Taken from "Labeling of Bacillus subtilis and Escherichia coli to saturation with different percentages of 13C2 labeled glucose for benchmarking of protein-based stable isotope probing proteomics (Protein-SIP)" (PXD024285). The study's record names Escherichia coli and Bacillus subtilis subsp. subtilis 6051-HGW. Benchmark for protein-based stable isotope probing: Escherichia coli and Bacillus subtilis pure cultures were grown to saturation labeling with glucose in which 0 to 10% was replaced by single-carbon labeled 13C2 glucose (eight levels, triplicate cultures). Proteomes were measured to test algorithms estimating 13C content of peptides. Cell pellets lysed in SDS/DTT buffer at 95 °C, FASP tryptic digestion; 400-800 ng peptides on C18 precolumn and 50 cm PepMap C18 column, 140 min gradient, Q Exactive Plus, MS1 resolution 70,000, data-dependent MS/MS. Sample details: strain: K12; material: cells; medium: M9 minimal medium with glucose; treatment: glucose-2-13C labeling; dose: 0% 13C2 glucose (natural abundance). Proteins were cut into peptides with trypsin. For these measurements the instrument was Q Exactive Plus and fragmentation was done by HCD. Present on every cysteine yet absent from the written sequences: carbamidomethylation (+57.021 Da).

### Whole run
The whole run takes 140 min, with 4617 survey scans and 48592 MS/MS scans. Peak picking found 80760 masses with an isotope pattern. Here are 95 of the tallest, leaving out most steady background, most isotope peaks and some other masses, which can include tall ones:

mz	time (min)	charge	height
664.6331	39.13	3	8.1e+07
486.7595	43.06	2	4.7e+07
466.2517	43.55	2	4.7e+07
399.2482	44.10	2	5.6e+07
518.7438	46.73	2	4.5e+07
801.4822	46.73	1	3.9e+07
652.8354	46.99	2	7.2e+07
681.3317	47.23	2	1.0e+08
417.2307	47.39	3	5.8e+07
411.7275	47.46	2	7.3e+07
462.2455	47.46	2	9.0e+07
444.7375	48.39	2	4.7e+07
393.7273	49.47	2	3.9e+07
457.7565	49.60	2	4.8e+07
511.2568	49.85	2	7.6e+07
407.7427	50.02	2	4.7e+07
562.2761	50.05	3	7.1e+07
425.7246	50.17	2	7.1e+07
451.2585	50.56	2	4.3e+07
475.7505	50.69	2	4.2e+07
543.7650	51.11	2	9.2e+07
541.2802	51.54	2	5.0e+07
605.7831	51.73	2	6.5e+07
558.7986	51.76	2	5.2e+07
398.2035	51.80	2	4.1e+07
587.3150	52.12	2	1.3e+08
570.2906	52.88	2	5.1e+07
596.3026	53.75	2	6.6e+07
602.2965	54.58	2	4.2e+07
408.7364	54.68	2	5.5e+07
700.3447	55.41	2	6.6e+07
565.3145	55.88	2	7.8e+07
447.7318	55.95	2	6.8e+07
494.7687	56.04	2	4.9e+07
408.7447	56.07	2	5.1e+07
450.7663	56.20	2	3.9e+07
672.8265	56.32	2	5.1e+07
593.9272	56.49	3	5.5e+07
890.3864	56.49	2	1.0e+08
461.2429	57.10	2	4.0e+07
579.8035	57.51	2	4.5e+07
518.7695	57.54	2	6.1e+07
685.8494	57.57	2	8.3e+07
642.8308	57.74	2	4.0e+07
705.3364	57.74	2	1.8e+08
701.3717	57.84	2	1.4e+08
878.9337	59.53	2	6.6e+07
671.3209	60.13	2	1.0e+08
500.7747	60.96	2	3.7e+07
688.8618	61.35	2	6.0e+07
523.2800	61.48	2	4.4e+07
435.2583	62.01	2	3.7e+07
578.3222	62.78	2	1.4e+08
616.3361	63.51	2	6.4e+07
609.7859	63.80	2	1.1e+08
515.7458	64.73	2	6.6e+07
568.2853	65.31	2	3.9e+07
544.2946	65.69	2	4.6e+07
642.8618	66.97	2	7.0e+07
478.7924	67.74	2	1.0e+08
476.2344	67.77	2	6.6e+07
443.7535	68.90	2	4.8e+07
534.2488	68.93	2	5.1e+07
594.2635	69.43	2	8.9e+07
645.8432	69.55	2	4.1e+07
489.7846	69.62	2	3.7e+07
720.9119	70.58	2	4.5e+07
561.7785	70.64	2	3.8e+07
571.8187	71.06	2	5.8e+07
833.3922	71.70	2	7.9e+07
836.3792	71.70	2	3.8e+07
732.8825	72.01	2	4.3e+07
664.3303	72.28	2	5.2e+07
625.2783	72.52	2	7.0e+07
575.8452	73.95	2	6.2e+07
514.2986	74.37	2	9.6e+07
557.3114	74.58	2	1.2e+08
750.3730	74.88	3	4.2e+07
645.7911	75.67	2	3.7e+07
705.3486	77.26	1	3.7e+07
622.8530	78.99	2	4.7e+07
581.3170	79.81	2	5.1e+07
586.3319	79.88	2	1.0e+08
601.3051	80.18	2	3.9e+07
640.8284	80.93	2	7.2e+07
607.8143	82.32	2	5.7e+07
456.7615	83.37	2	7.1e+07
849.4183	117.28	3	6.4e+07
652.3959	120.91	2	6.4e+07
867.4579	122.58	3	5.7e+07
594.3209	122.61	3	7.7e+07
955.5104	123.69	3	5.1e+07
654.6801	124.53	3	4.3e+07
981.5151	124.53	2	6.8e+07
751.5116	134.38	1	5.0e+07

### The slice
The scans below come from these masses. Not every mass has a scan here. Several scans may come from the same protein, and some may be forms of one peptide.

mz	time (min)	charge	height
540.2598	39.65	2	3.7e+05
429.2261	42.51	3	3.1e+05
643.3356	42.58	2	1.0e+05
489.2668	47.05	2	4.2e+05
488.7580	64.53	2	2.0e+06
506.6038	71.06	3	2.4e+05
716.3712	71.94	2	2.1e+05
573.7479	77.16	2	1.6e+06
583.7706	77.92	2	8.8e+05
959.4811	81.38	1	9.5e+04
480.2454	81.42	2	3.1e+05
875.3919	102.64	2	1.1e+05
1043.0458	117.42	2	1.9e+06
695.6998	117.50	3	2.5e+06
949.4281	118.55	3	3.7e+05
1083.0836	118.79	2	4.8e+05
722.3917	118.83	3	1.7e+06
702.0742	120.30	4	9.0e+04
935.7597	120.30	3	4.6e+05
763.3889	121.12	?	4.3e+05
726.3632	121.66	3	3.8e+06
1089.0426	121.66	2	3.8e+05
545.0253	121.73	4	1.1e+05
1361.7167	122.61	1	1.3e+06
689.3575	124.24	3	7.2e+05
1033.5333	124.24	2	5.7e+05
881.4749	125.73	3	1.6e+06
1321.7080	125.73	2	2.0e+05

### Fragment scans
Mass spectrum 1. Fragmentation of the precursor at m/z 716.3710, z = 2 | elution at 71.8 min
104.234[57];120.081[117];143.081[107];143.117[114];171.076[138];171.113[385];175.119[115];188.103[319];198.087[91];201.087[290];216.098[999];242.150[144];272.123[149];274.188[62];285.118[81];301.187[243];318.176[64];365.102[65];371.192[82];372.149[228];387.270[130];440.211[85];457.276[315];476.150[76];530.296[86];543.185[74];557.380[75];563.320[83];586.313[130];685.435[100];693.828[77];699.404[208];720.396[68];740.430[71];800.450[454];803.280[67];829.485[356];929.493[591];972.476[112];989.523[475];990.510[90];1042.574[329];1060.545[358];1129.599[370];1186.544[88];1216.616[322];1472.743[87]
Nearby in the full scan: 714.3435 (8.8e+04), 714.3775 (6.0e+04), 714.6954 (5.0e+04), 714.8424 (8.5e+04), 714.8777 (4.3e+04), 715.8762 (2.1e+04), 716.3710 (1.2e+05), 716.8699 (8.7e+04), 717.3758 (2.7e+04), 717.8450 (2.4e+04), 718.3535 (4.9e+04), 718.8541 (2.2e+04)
Peptide candidates:
1. NTSSLETIEGVGPK (99%)
From: UvrABC system protein C (uvrC, P0A8G2)
Ions assigned:
a2	188.103
b2-H2O	198.087
b2	216.098
b3-H2O	285.118
y3	301.187
b4-H2O	372.149
y5	457.276
y6	586.313
y7	699.404
y8	800.450
y9	929.493
y10	1042.574
y11	1129.599

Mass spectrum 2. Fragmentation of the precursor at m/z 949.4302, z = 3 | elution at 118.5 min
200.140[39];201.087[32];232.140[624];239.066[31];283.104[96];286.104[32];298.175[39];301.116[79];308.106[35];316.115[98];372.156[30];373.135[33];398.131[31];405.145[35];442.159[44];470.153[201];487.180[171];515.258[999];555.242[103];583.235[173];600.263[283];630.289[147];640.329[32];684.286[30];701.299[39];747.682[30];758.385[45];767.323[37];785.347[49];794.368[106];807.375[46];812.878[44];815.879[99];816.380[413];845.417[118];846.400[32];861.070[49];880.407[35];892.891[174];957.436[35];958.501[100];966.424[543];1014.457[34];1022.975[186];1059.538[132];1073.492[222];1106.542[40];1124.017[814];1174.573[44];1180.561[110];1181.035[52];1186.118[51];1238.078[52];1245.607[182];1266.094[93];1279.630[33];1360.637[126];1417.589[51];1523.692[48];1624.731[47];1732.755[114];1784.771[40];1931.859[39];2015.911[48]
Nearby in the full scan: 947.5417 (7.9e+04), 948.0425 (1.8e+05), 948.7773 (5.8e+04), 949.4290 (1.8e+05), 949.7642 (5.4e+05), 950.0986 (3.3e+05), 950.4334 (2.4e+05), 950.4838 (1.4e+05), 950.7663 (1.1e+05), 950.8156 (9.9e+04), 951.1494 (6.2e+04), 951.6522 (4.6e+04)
Peptide candidates:
1. DAEGNITTIFCTYDADTLSKDPADGR (99%)
From: Glutamine--tRNA ligase (glnS, P00962)
Ions assigned:
AE internal	201.087
y2	232.140
EGN-H2O internal	283.104
EGN internal	301.116
FC internal	308.106
b3	316.115
b4	373.135
b5-NH3	470.153
b5	487.180
y5	515.258
b6-NH3	583.235
b6	600.263
y6	630.289
b7-NH3	684.286
y7	758.385
y15++	812.878
y8	845.417
y16++	892.891
y9	958.501
y17++	966.424
y18-NH3++	1014.457
y18++	1022.975
y10	1059.538
y19++	1073.492
y20++	1124.017
y11	1174.573
y21++	1180.561
y12	1245.607
y23++	1266.094
y13	1360.637
y14	1523.692
y15	1624.731
y16	1784.771
y17	1931.859

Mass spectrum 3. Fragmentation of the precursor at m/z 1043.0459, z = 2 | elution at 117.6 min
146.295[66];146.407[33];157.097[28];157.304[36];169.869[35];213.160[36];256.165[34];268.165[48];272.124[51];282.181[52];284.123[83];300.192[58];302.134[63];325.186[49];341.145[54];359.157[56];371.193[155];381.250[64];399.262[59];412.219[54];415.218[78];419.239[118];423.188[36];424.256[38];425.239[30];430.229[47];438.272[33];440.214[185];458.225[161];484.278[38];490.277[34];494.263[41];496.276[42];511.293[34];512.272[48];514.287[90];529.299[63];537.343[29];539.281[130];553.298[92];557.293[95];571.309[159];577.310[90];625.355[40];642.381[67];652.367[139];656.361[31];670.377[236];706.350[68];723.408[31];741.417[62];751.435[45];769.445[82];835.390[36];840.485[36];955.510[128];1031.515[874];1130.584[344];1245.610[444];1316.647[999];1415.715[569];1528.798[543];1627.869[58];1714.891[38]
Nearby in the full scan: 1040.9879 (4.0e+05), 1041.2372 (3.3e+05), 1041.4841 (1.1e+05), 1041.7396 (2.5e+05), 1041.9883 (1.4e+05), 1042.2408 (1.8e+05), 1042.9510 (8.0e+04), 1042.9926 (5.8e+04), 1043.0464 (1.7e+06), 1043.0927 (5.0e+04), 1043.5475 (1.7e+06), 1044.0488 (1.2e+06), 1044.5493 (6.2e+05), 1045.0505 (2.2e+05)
Peptide candidates:
1. VGVDSVLVADVPVEESAPFR (99%)
From: Tryptophan synthase alpha chain (trpA, P0A877)
Ions assigned:
b2	157.097
VL internal	213.160
b3	256.165
GVD internal	272.124
SVL-H2O internal	282.181
VDS-H2O internal	284.123
SVL internal	300.192
VDS internal	302.134
GVDS internal	359.157
b4	371.193
SVLV internal	399.262
DSVL internal	415.218
y3	419.239
VPVE internal	425.239
a5	430.229
b5-H2O	440.214
b5	458.225
y4	490.277
a6	529.299
b6-H2O	539.281
b6	557.293
y5	577.310
a7	642.381
b7-H2O	652.367
b7	670.377
y6	706.350
b8-H2O	751.435
b8	769.445
y7	835.390
b9	840.485
b10	955.510
y9	1031.515
y10	1130.584
y11	1245.610
y12	1316.647
y13	1415.715
y14	1528.798
y15	1627.869
y16	1714.891

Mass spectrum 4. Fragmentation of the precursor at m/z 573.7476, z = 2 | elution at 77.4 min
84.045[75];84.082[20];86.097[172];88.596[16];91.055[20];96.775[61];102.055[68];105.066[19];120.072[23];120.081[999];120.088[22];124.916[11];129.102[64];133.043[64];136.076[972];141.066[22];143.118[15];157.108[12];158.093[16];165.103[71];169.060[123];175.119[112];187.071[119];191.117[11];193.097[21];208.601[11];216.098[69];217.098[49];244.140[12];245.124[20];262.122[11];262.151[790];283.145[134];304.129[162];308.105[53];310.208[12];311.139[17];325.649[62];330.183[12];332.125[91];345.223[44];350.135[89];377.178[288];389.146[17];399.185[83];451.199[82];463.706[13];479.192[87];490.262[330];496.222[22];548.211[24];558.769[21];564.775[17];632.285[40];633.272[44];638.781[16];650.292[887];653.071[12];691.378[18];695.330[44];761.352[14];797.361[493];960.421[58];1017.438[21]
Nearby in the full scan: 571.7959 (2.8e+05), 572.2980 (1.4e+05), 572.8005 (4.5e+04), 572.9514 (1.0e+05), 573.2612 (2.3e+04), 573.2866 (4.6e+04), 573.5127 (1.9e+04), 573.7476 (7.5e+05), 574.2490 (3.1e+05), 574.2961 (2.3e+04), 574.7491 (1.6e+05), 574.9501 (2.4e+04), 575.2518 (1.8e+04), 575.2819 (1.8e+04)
Peptide candidates:
1. EGYFCLDSR (99%)
From: Glutamine--tRNA ligase (glnS, P00962)
Ions assigned:
E-H2O immonium	84.045
L/I immonium	86.097
a1	102.055
F immonium	120.081
C(cam) immonium	133.043
Y immonium	136.076
y1-H2O	157.108
y1-NH3	158.093
b2-H2O	169.060
y1	175.119
b2	187.071
y2-H2O	244.140
y2-NH3	245.124
y2	262.151
YF-CO internal	283.145
FC internal	308.105
YF internal	311.139
y5++	325.649
b3-H2O	332.125
b3	350.135
y3	377.178
CLD internal	389.146
y6++	399.185
b4-H2O	479.192
y4	490.262
y5-H2O	632.285
y5-NH3	633.272
y5	650.292
y6	797.361
y7	960.421
y8	1017.438

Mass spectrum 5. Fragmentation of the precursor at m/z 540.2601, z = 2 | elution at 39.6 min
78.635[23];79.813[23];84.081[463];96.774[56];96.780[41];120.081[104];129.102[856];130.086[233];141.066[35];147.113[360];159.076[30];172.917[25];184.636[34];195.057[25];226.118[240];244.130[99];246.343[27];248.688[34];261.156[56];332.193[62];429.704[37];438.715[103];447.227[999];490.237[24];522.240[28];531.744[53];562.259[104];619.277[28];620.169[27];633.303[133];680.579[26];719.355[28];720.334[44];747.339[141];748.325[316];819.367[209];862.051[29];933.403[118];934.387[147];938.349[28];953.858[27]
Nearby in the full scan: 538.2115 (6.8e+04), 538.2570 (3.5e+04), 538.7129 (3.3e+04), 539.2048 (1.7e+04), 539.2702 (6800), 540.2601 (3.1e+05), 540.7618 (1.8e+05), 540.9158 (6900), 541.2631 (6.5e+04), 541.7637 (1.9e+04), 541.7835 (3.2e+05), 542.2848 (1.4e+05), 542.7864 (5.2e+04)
Peptide candidates:
1. ADFREEANK (99%)
From: Glutamine--tRNA ligase (glnS, P00962)
Ions assigned:
K-NH3 immonium	84.081
F immonium	120.081
y1-H2O	129.102
y1-NH3	130.086
y1	147.113
a2	159.076
y2-NH3	244.130
y2	261.156
y3	332.193
y7-NH3++	438.715
y7++	447.227
b4	490.237
precursor-NH3++	531.744
FREE internal	562.259
b5	619.277
a6	720.334
b6	748.325
b7	819.367
b8	933.403

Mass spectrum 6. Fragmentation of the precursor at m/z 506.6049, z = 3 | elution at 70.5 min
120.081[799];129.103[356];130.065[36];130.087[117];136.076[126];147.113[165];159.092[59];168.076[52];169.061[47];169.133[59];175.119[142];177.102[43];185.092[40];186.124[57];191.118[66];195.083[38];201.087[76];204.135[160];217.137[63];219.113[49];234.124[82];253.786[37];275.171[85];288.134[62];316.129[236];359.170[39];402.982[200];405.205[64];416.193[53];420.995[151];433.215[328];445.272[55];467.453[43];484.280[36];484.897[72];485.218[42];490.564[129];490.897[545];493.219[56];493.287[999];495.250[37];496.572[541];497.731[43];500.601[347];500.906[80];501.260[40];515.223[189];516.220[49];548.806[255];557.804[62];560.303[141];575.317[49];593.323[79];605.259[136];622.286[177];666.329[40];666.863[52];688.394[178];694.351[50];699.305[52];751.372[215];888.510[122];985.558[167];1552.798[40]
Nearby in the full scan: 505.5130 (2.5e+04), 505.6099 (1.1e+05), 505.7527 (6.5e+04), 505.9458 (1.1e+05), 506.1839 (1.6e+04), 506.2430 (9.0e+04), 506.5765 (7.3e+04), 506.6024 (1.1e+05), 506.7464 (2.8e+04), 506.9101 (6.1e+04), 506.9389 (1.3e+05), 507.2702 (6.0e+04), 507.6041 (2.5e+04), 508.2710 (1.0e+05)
Peptide candidates:
1. QGFAEPSLKDAVAGK (99%)
From: Glutamine--tRNA ligase (glnS, P00962)
Ions assigned:
F immonium	120.081
y1-H2O	129.103
y1-NH3	130.087
y1	147.113
b2-H2O	168.076
b2-NH3	169.061
PS internal	185.092
y2-H2O	186.124
FA-CO internal	191.118
AE internal	201.087
y2	204.135
FA internal	219.113
y3	275.171
b3-NH3	316.129
y5	445.272
y10-H2O++	484.280
y10++	493.287
precursor-H2O+++	500.601
b5-H2O	515.223
y11-H2O++	548.806
y11++	557.804
y6	560.303
y12++	593.323
y13++	666.863
y7	688.394
b7-H2O	699.305
y9	888.510
y10	985.558

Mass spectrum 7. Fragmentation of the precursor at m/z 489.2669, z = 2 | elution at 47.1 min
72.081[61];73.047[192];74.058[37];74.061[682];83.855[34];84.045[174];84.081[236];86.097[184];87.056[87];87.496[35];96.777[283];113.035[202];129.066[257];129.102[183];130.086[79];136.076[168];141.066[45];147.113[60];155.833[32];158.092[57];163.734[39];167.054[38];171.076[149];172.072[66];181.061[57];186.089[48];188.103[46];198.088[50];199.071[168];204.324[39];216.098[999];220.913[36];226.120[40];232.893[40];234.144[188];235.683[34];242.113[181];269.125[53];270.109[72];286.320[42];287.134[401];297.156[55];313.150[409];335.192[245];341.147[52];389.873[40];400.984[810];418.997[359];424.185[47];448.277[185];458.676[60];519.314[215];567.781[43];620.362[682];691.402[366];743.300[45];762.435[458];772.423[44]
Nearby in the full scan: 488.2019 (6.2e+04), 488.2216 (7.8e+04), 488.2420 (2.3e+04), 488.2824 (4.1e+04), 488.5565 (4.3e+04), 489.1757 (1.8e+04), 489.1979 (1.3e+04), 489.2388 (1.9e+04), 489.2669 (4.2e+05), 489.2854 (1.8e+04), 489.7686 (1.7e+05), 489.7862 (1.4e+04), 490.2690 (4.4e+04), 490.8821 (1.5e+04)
Peptide candidates:
1. TNAATALTSK (99%)
From: UvrABC system protein C (uvrC, P0A8G2)
Ions assigned:
a1	74.061
K-NH3 immonium	84.081
L/I immonium	86.097
N immonium	87.056
y1-H2O	129.102
y1-NH3	130.086
y1	147.113
NA-CO internal	158.092
NA internal	186.089
a2	188.103
b2-H2O	198.088
b2-NH3	199.071
b2	216.098
y2	234.144
b3-H2O	269.125
b3-NH3	270.109
b3	287.134
y3	335.192
b4-NH3	341.147
y4	448.277
y5	519.314
y6	620.362
y7	691.402
y8	762.435

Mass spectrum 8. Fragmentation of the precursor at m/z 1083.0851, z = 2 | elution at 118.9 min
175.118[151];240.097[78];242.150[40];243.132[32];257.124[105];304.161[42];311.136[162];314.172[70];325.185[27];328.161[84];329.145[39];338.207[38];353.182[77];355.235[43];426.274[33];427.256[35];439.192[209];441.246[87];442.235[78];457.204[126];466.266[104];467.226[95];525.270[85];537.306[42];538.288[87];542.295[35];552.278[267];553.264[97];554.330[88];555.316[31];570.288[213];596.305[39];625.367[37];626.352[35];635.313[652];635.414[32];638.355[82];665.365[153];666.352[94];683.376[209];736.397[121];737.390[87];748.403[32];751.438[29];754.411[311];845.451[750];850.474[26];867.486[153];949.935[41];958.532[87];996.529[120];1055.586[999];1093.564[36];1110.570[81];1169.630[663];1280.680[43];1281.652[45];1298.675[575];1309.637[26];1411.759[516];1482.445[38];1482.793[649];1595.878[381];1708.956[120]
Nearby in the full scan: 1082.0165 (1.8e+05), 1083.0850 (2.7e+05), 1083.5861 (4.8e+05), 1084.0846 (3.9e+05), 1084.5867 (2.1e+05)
Peptide candidates:
1. EAQQLLALENPLPLPAYER (99%)
From: Glycine--tRNA ligase alpha subunit (glyQ, P00960)
Ions assigned:
y1	175.118
QL internal	242.150
LE internal	243.132
QQ internal	257.124
y2	304.161
b3-H2O	311.136
ALE internal	314.172
NPL internal	325.185
AQQ internal	328.161
b3	329.145
QLL internal	355.235
LALE internal	427.256
b4-H2O	439.192
AQQL internal	441.246
b4	457.204
y3	467.226
a5	542.295
b5-H2O	552.278
b5-NH3	553.264
b5	570.288
y5	635.313
b6-H2O	665.365
b6-NH3	666.352
b6	683.376
b7-H2O	736.397
b7-NH3	737.390
y6	748.403
b7	754.411
y7	845.451
b8-NH3	850.474
b8	867.486
y8	958.532
b9	996.529
y9	1055.586
b10-NH3	1093.564
b10	1110.570
y10	1169.630
y11-NH3	1281.652
y11	1298.675
y12	1411.759
y13	1482.793
y14	1595.878
y15	1708.956

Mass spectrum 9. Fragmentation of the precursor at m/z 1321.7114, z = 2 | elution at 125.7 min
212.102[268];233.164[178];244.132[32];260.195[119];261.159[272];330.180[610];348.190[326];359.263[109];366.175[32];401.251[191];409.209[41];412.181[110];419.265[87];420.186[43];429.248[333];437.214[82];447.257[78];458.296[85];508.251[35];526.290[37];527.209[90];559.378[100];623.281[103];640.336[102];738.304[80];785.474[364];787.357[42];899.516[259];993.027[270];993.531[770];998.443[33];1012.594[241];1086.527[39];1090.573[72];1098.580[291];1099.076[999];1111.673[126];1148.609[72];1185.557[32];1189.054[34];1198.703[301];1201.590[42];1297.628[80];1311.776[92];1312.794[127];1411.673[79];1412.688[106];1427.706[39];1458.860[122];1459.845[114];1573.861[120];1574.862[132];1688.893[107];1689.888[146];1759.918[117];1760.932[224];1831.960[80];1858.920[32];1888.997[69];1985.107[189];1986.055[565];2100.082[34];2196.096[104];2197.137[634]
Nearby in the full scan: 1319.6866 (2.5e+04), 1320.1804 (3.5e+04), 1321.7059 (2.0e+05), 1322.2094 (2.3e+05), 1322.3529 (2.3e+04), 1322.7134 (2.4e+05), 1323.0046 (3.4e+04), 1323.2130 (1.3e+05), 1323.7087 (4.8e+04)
Peptide candidates:
1. LFSVPNPGAADDFLSVINPESLVIK (99%)
From: Glutamine--tRNA ligase (glnS, P00962)
Ions assigned:
PN internal	212.102
a2	233.164
y2	260.195
b2	261.159
b3-H2O	330.180
b3	348.190
y3	359.263
PNPG internal	366.175
PGAAD internal	412.181
a4	419.265
b4-H2O	429.248
PNPGA internal	437.214
b4	447.257
PNPGAA internal	508.251
b5-H2O	526.290
PGAADD internal	527.209
y5	559.378
b6-H2O	640.336
y7	785.474
y8	899.516
y19++	993.027
y9	1012.594
y21++	1098.580
y10	1111.673
y11	1198.703
y12	1311.776
y13	1458.860
y14	1573.861
y14 isotope	1574.862
y15	1688.893
y15 isotope	1689.888
y16	1759.918
y16 isotope	1760.932

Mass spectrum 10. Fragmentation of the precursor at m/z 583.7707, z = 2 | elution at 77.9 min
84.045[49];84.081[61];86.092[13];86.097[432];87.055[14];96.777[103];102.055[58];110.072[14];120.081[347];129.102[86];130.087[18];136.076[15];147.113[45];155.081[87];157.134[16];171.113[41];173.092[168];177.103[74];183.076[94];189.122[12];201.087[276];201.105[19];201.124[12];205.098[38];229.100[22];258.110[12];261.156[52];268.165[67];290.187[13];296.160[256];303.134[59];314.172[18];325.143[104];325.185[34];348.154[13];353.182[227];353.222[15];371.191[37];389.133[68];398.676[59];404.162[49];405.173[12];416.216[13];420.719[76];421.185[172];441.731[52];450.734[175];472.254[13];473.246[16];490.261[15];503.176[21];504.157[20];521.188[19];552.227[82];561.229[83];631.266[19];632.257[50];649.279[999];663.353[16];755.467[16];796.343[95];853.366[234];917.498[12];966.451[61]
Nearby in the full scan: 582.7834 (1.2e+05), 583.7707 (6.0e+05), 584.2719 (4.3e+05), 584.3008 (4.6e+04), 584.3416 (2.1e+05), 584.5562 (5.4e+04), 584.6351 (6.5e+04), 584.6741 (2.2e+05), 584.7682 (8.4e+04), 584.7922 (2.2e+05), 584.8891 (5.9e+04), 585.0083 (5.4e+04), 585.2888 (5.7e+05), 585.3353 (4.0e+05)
Peptide candidates:
1. EALGFPMCNK (99%)
From: Glycine--tRNA ligase alpha subunit (glyQ, P00960)
Ions assigned:
E-H2O immonium	84.045
K-NH3 immonium	84.081
L/I immonium	86.097
N immonium	87.055
a1	102.055
F immonium	120.081
y1-H2O	129.102
y1-NH3	130.087
y1	147.113
LG internal	171.113
a2	173.092
GF-CO internal	177.103
b2-H2O	183.076
b2	201.087
PM-CO internal	201.105
GF internal	205.098
PM internal	229.100
y2	261.156
b3-H2O	296.160
b3	314.172
y5++	325.143
b4-H2O	353.182
b4	371.191
PMC internal	389.133
y6++	398.676
y3-NH3	404.162
y3	421.185
PMCN internal	503.176
y4	552.227
y5-NH3	632.257
y5	649.279
y6	796.343
y7	853.366
y8	966.451

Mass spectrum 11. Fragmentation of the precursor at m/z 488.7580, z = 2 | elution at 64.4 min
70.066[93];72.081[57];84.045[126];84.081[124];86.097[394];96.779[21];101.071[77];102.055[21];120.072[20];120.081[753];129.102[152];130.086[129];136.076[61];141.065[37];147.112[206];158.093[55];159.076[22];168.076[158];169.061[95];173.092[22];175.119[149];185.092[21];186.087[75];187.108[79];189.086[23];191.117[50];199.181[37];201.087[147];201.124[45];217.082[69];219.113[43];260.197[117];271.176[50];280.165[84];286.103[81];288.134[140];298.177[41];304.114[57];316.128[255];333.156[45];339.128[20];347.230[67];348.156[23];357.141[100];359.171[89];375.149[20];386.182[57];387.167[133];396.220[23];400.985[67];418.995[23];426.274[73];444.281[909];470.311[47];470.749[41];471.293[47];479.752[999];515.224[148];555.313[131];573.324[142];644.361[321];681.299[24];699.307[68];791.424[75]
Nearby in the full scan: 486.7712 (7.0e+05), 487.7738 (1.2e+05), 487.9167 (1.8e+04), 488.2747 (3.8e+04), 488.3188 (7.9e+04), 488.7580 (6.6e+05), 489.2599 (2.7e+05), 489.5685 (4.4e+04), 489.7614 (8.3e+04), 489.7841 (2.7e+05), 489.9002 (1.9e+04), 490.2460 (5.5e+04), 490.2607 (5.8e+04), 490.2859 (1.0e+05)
Peptide candidates:
1. QGFAEPSLK (99%)
From: Glutamine--tRNA ligase (glnS, P00962)
Ions assigned:
P immonium	70.066
E-H2O immonium	84.045
K-NH3 immonium	84.081
L/I immonium	86.097
a1	101.071
E immonium	102.055
F immonium	120.081
y1-H2O	129.102
y1-NH3	130.086
y1	147.112
a2	158.093
b2-H2O	168.076
b2-NH3	169.061
AE-CO internal	173.092
PS internal	185.092
b2	186.087
FA-CO internal	191.117
AE internal	201.087
SL internal	201.124
FA internal	219.113
y2	260.197
PSL-H2O internal	280.165
PSL internal	298.177
b3-NH3	316.128
b3	333.156
y3	347.230
FAE internal	348.156
b4-H2O	386.182
b4-NH3	387.167
y7++	396.220
y4-H2O	426.274
y4	444.281
precursor-H2O++	479.752
b5-H2O	515.224
y5-H2O	555.313
y5	573.324
y6	644.361
b7-H2O	699.307
y7	791.424

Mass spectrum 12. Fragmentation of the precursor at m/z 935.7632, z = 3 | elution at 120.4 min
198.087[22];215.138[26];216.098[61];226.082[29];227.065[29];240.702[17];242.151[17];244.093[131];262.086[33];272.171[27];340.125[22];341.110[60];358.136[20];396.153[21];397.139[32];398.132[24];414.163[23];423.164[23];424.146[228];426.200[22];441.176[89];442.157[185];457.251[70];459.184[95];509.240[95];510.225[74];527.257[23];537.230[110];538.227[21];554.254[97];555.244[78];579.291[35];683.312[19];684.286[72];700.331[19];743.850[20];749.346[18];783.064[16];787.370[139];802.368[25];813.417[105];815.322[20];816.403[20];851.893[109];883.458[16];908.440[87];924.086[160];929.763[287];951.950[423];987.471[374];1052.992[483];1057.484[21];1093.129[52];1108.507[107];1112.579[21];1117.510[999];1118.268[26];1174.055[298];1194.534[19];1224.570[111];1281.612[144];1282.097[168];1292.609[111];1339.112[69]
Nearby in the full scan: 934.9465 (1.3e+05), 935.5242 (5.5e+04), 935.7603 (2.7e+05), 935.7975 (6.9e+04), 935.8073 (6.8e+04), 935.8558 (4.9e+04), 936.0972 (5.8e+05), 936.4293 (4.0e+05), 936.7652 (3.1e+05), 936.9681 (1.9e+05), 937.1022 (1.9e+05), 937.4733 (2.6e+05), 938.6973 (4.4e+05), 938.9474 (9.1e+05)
Peptide candidates:
1. QDNTIEMASLESCIREDLNENAPR (99%)
From: Glutamine--tRNA ligase (glnS, P00962)
Ions assigned:
TI internal	215.138
a2	216.098
b2-H2O	226.082
b2-NH3	227.065
b2	244.093
y2	272.171
b3-H2O	340.125
b3-NH3	341.110
b3	358.136
b4-H2O	441.176
b4-NH3	442.157
y4	457.251
b4	459.184
b5-H2O	554.254
b5-NH3	555.244
b6-NH3	684.286
y6	700.331
y12++	743.850
y13++	787.370
y7	813.417
b7-NH3	815.322
y14++	851.893
y15++	908.440
precursor-H2O+++	929.763
y16++	951.950
y17++	987.471
y18++	1052.992
y9	1057.484
y19-H2O++	1108.507
y19++	1117.510
y20++	1174.055
y21++	1224.570
y22++	1281.612
y23++	1339.112

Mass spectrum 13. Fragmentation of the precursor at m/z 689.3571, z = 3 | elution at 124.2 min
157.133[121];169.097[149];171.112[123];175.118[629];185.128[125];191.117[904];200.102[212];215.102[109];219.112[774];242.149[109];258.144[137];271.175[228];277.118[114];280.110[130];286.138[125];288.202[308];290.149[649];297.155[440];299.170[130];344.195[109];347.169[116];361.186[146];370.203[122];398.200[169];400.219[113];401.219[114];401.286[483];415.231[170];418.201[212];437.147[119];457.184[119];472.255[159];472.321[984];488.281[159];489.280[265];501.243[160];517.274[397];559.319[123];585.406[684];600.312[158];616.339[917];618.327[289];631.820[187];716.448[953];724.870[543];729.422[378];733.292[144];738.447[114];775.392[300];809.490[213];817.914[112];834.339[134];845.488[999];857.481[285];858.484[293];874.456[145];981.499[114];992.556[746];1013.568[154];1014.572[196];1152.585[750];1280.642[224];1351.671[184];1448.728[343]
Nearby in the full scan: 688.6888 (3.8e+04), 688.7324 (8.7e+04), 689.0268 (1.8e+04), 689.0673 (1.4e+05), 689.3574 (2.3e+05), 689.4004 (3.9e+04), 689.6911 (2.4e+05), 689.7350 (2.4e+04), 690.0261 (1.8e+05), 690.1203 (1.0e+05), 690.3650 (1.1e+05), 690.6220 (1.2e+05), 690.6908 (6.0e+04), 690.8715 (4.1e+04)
Peptide candidates:
1. AFAAGVTPAQCFEMLALIR (99%)
From: Tryptophan synthase alpha chain (trpA, P0A877)
Ions assigned:
LA-CO internal	157.133
PA internal	169.097
y1	175.118
LA internal	185.128
a2	191.117
AQ internal	200.102
b2	219.112
GVT internal	258.144
y2-NH3	271.175
FE internal	277.118
y2	288.202
b3	290.149
PAQ internal	297.155
AAGV internal	299.170
FAAG internal	347.169
b4	361.186
TPAQ internal	398.200
y3	401.286
CFE internal	437.147
PAQC internal	457.184
y4	472.321
a6	489.280
b6	517.274
y5	585.406
b7-H2O	600.312
b7	618.327
y10-H2O++	631.820
y6	716.448
y12++	724.870
PAQCFE internal	733.292
y13++	775.392
y7	845.488
y8	992.556
y9	1152.585
y10	1280.642
y11	1351.671
y12	1448.728

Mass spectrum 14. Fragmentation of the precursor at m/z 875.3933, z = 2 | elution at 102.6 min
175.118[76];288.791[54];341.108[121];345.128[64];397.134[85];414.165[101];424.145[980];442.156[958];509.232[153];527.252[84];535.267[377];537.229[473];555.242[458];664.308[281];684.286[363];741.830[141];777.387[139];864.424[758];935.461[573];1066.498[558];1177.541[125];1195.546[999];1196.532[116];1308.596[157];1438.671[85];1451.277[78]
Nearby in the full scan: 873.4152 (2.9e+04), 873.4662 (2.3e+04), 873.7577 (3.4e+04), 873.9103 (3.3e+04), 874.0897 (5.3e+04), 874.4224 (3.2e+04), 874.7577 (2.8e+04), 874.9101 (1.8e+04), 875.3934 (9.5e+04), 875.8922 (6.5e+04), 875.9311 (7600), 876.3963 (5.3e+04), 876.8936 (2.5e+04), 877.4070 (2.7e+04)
Peptide candidates:
1. [-17.0265]-QDNTIEMASLESCIR (99%)
From: Glutamine--tRNA ligase (glnS, P00962)
Ions assigned:
y1	175.118
b3	341.108
a4	414.165
b4-H2O	424.145
b4	442.156
y4	535.267
b5-H2O	537.229
b5	555.242
y5	664.308
b6	684.286
y6	777.387
y7	864.424
y8	935.461
y9	1066.498
y10-H2O	1177.541
y10	1195.546

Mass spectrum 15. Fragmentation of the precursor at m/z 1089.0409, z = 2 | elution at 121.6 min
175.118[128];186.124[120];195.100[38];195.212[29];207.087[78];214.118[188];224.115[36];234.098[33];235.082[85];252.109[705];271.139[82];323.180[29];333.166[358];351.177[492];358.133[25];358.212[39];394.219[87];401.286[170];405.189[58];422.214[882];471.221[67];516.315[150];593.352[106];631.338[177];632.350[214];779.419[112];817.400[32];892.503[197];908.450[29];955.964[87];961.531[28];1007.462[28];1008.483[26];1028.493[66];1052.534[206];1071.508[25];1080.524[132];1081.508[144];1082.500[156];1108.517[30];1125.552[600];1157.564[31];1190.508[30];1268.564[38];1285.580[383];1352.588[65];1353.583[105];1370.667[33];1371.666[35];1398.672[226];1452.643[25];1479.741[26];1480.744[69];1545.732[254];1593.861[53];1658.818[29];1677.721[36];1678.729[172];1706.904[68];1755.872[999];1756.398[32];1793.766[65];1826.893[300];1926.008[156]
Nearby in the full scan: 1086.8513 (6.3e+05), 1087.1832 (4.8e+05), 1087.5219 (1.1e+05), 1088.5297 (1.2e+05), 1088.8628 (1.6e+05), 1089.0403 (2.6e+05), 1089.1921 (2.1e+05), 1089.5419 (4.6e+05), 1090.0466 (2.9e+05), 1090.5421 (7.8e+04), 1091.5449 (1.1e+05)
Peptide candidates:
1. HNVAPIFICPPNADDDLLR (99%)
From: Tryptophan synthase alpha chain (trpA, P0A877)
Ions assigned:
y1	175.118
NV-CO internal	186.124
NV internal	214.118
a2	224.115
b2-H2O	234.098
b2-NH3	235.082
b2	252.109
a3	323.180
b3-H2O	333.166
b3	351.177
PIF internal	358.212
a4	394.219
y3	401.286
b4-NH3	405.189
b4	422.214
y4	516.315
y5	631.338
b6	632.350
b7	779.419
y7	817.400
b8	892.503
y9	1028.493
b9	1052.534
precursor-NH3++	1080.524
y10-NH3	1108.517
y10	1125.552
y11-NH3	1268.564
y11	1285.580
y12	1398.672
y13	1545.732
y14	1658.818
y15	1755.872
y16	1826.893

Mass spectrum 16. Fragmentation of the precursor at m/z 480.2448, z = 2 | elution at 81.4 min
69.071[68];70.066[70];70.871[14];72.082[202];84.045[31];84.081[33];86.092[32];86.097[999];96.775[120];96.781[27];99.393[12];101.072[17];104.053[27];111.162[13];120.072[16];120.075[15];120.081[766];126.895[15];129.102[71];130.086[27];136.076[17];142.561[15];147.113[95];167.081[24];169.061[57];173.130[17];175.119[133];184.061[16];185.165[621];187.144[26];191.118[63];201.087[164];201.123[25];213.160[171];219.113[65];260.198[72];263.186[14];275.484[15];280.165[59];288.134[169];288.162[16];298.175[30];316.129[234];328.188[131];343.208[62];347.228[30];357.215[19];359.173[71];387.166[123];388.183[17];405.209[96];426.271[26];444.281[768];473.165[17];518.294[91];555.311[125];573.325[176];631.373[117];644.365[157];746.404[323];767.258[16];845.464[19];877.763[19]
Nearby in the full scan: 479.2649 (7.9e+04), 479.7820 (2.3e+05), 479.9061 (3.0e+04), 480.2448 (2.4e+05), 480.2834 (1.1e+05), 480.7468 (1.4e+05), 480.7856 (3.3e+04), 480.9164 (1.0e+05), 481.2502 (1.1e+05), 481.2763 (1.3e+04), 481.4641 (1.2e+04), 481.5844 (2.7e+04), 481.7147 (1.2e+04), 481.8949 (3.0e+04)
Against scan 11, this peptide measures about 17.03 Da lighter. Shared peaks include scan 11's y1, y2, y3, y4, y5 and y6. Shifted by that mass: scan 11's b2 to 169.061, b3 to 316.129.
Peptide candidates:
1. [-17.0265]-QGFAEPSLK (99%)
From: Glutamine--tRNA ligase (glnS, P00962)
Ions assigned:
P immonium	70.066
a1	84.045
K-NH3 immonium	84.081
L/I immonium	86.097
Q immonium	101.072
F immonium	120.081
y1-H2O	129.102
y1-NH3	130.086
y1	147.113
b2	169.061
SL-CO internal	173.130
FA-CO internal	191.118
AE internal	201.087
SL internal	201.123
FA internal	219.113
y2	260.198
PSL-H2O internal	280.165
a3	288.134
PSL internal	298.175
b3	316.129
y3	347.228
a4	359.173
b4	387.166
y4-H2O	426.271
y4	444.281
y5-H2O	555.311
y5	573.325
y6	644.365
Probably co-isolated: IVDLLTER (2+, m/z 479.78): y1 175.119, b2 213.160, b3 328.188, y3 405.209, y4 518.294, y5 631.373, y6 746.404

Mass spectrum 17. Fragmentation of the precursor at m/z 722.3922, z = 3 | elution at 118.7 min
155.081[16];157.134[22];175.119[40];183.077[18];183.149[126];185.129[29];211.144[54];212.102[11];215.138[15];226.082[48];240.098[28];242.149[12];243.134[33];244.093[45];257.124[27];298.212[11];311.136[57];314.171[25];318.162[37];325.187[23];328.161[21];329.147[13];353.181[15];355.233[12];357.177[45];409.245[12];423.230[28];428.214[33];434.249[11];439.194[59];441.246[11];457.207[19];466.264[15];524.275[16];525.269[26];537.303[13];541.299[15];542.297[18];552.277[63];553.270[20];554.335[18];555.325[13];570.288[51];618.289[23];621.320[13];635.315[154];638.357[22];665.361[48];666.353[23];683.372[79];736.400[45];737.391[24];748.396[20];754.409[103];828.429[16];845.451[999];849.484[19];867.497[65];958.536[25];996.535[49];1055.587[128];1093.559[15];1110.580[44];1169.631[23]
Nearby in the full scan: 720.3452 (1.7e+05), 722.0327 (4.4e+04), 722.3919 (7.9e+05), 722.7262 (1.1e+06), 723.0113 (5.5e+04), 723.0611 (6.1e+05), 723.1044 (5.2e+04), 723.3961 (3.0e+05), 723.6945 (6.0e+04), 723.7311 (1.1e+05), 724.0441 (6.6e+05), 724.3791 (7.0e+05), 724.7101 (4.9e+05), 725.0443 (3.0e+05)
The same neutral mass as scan 8, in a different charge state and at about the same time. The peaks in common include scan 8's b10, y1, y5, y6, y7, y8, y9 and y10.
Peptide candidates:
1. EAQQLLALENPLPLPAYER (99%)
From: Glycine--tRNA ligase alpha subunit (glyQ, P00960)
Ions assigned:
LA-CO internal	157.134
y1	175.119
b2-H2O	183.077
PL-CO internal	183.149
LA internal	185.129
PL internal	211.144
NP internal	212.102
LE-CO internal	215.138
EN-H2O internal	226.082
QL internal	242.149
LE internal	243.134
EN internal	244.093
QQ internal	257.124
LLA internal	298.212
b3-H2O	311.136
ALE internal	314.171
y5++	318.162
NPL internal	325.187
AQQ internal	328.161
b3	329.147
QLL internal	355.233
LEN internal	357.177
y7++	423.230
ALEN internal	428.214
b4-H2O	439.194
AQQL internal	441.246
b4	457.207
a5	542.297
b5-H2O	552.277
b5	570.288
y5-NH3	618.289
y5	635.315
b6-H2O	665.361
b6	683.372
b7-H2O	736.400
y6	748.396
b7	754.409
y7-NH3	828.429
y7	845.451
b8-H2O	849.484
b8	867.497
y8	958.536
b9	996.535
y9	1055.587
b10-NH3	1093.559
b10	1110.580
y10	1169.631

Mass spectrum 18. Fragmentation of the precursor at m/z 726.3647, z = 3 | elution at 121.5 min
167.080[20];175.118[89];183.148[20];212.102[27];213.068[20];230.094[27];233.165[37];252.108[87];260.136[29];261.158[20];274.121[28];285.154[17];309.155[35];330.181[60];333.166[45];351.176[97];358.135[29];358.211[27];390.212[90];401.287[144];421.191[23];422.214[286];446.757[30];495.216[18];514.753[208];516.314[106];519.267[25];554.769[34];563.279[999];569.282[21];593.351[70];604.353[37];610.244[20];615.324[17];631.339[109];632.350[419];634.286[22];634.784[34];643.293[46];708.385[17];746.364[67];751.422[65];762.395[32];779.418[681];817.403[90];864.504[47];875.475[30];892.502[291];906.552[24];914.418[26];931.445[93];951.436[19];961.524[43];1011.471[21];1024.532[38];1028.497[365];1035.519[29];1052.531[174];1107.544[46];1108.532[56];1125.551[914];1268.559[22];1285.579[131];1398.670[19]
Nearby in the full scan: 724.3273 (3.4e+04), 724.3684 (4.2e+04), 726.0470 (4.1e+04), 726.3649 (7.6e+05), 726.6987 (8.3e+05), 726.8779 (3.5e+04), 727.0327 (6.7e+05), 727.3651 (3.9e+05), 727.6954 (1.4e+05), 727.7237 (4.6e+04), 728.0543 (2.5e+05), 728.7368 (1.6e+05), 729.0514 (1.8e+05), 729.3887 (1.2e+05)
Same neutral mass as scan 15, at another charge and at about the same time. The peaks in common include that scan's y3, y4, y5, y7, y9, y10, y11 and y12.
Peptide candidates:
1. HNVAPIFICPPNADDDLLR (99%)
From: Tryptophan synthase alpha chain (trpA, P0A877)
Ions assigned:
y1	175.118
PN internal	212.102
IF-CO internal	233.165
b2	252.108
b5++	260.136
IF internal	261.158
IC internal	274.121
NVA internal	285.154
PPN internal	309.155
b3-H2O	333.166
b3	351.176
PIF internal	358.211
b7++	390.212
y3	401.287
FIC internal	421.191
b4	422.214
b8++	446.757
PPNAD internal	495.216
y9++	514.753
y4	516.314
b5	519.267
y10-NH3++	554.769
y10++	563.279
a6	604.353
PPNADD internal	610.244
b6-NH3	615.324
y5	631.339
b6	632.350
y11-H2O++	634.286
y11-NH3++	634.784
y11++	643.293
y6	746.364
a7	751.422
b7-NH3	762.395
b7	779.418
y7	817.403
a8	864.504
b8-NH3	875.475
b8	892.502
y8-NH3	914.418
y8	931.445
y9-NH3	1011.471
a9	1024.532
y9	1028.497
b9	1052.531
y10-H2O	1107.544
y10-NH3	1108.532
y10	1125.551
y11-NH3	1268.559
y11	1285.579
y12	1398.670

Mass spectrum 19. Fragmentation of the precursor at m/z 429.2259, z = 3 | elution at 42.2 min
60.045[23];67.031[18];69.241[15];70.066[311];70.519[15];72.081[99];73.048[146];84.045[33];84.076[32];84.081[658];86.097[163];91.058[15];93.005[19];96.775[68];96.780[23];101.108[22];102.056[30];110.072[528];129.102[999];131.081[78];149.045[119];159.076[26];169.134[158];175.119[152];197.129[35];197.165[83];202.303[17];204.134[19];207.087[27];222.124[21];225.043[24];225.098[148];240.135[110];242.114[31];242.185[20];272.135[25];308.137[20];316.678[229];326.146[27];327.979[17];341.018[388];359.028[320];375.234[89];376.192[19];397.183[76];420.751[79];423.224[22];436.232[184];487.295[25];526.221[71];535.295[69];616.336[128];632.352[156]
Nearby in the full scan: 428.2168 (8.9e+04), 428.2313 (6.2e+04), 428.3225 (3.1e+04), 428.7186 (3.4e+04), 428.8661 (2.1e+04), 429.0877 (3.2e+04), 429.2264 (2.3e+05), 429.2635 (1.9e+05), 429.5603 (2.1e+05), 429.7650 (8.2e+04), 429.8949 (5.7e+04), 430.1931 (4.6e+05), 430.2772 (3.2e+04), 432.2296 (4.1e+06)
Peptide candidates:
1. HSTAEKPVFNR (99%)
From: Glutamine--tRNA ligase (glnS, P00962)
Ions assigned:
S immonium	60.045
P immonium	70.066
V immonium	72.081
E-H2O immonium	84.045
K-NH3 immonium	84.081
K immonium	101.108
E immonium	102.056
H immonium	110.072
y1	175.119
b2-H2O	207.087
b2	225.098
y2-NH3	272.135
b3-H2O	308.137
y5++	316.678
b3	326.146
b7++	376.192
b4	397.183
precursor-H2O+++	423.224
y3	436.232
b5	526.221
y4	535.295
y5	632.352

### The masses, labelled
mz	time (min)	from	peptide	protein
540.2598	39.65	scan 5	ADFREEANK	glnS
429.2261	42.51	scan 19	HSTAEKPVFNR	glnS
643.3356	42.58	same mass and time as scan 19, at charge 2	HSTAEKPVFNR	glnS
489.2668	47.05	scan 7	TNAATALTSK	uvrC
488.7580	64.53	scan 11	QGFAEPSLK	glnS
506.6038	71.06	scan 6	QGFAEPSLKDAVAGK	glnS
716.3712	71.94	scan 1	NTSSLETIEGVGPK	uvrC
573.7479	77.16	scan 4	EGYFCLDSR	glnS
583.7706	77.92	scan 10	EALGFPMCNK	glyQ
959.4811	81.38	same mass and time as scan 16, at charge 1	[-17.0265]-QGFAEPSLK	glnS
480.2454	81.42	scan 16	[-17.0265]-QGFAEPSLK	glnS
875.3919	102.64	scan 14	[-17.0265]-QDNTIEMASLESCIR	glnS
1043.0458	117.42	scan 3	VGVDSVLVADVPVEESAPFR	trpA
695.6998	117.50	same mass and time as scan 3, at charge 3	VGVDSVLVADVPVEESAPFR	trpA
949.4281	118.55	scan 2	DAEGNITTIFCTYDADTLSKDPADGR	glnS
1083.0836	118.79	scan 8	EAQQLLALENPLPLPAYER	glyQ
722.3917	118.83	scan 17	EAQQLLALENPLPLPAYER	glyQ
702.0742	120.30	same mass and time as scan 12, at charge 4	QDNTIEMASLESCIREDLNENAPR	glnS
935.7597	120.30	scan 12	QDNTIEMASLESCIREDLNENAPR	glnS
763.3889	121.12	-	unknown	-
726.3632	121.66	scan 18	HNVAPIFICPPNADDDLLR	trpA
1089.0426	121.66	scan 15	HNVAPIFICPPNADDDLLR	trpA
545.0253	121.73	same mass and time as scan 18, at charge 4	HNVAPIFICPPNADDDLLR	trpA
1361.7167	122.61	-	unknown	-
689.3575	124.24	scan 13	AFAAGVTPAQCFEMLALIR	trpA
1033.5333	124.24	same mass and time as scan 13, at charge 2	AFAAGVTPAQCFEMLALIR	trpA
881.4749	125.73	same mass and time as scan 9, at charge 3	LFSVPNPGAADDFLSVINPESLVIK	glnS
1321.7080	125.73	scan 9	LFSVPNPGAADDFLSVINPESLVIK	glnS

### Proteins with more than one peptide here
- Scans 1 and 7: 2 peptides of UvrABC system protein C (uvrC, P0A8G2). These scans cover residues 360-369 and 554-567 of its 610 residues.
- Scans 2, 4, 5, 6, 9, 11, 12, 14, 16 and 19: 9 peptides of Glutamine--tRNA ligase (glnS, P00962). These scans cover residues 319-342, 391-399, 426-451, 476-515 and 522-541 of its 554 residues.
- Scans 3, 13, 15 and 18: 3 peptides of Tryptophan synthase alpha chain (trpA, P0A877). These scans cover residues 71-89, 121-140 and 146-164 of its 268 residues.
- Scans 8, 10 and 17: 2 peptides of Glycine--tRNA ligase alpha subunit (glyQ, P00960). These scans cover residues 229-247 and 292-301 of its 303 residues.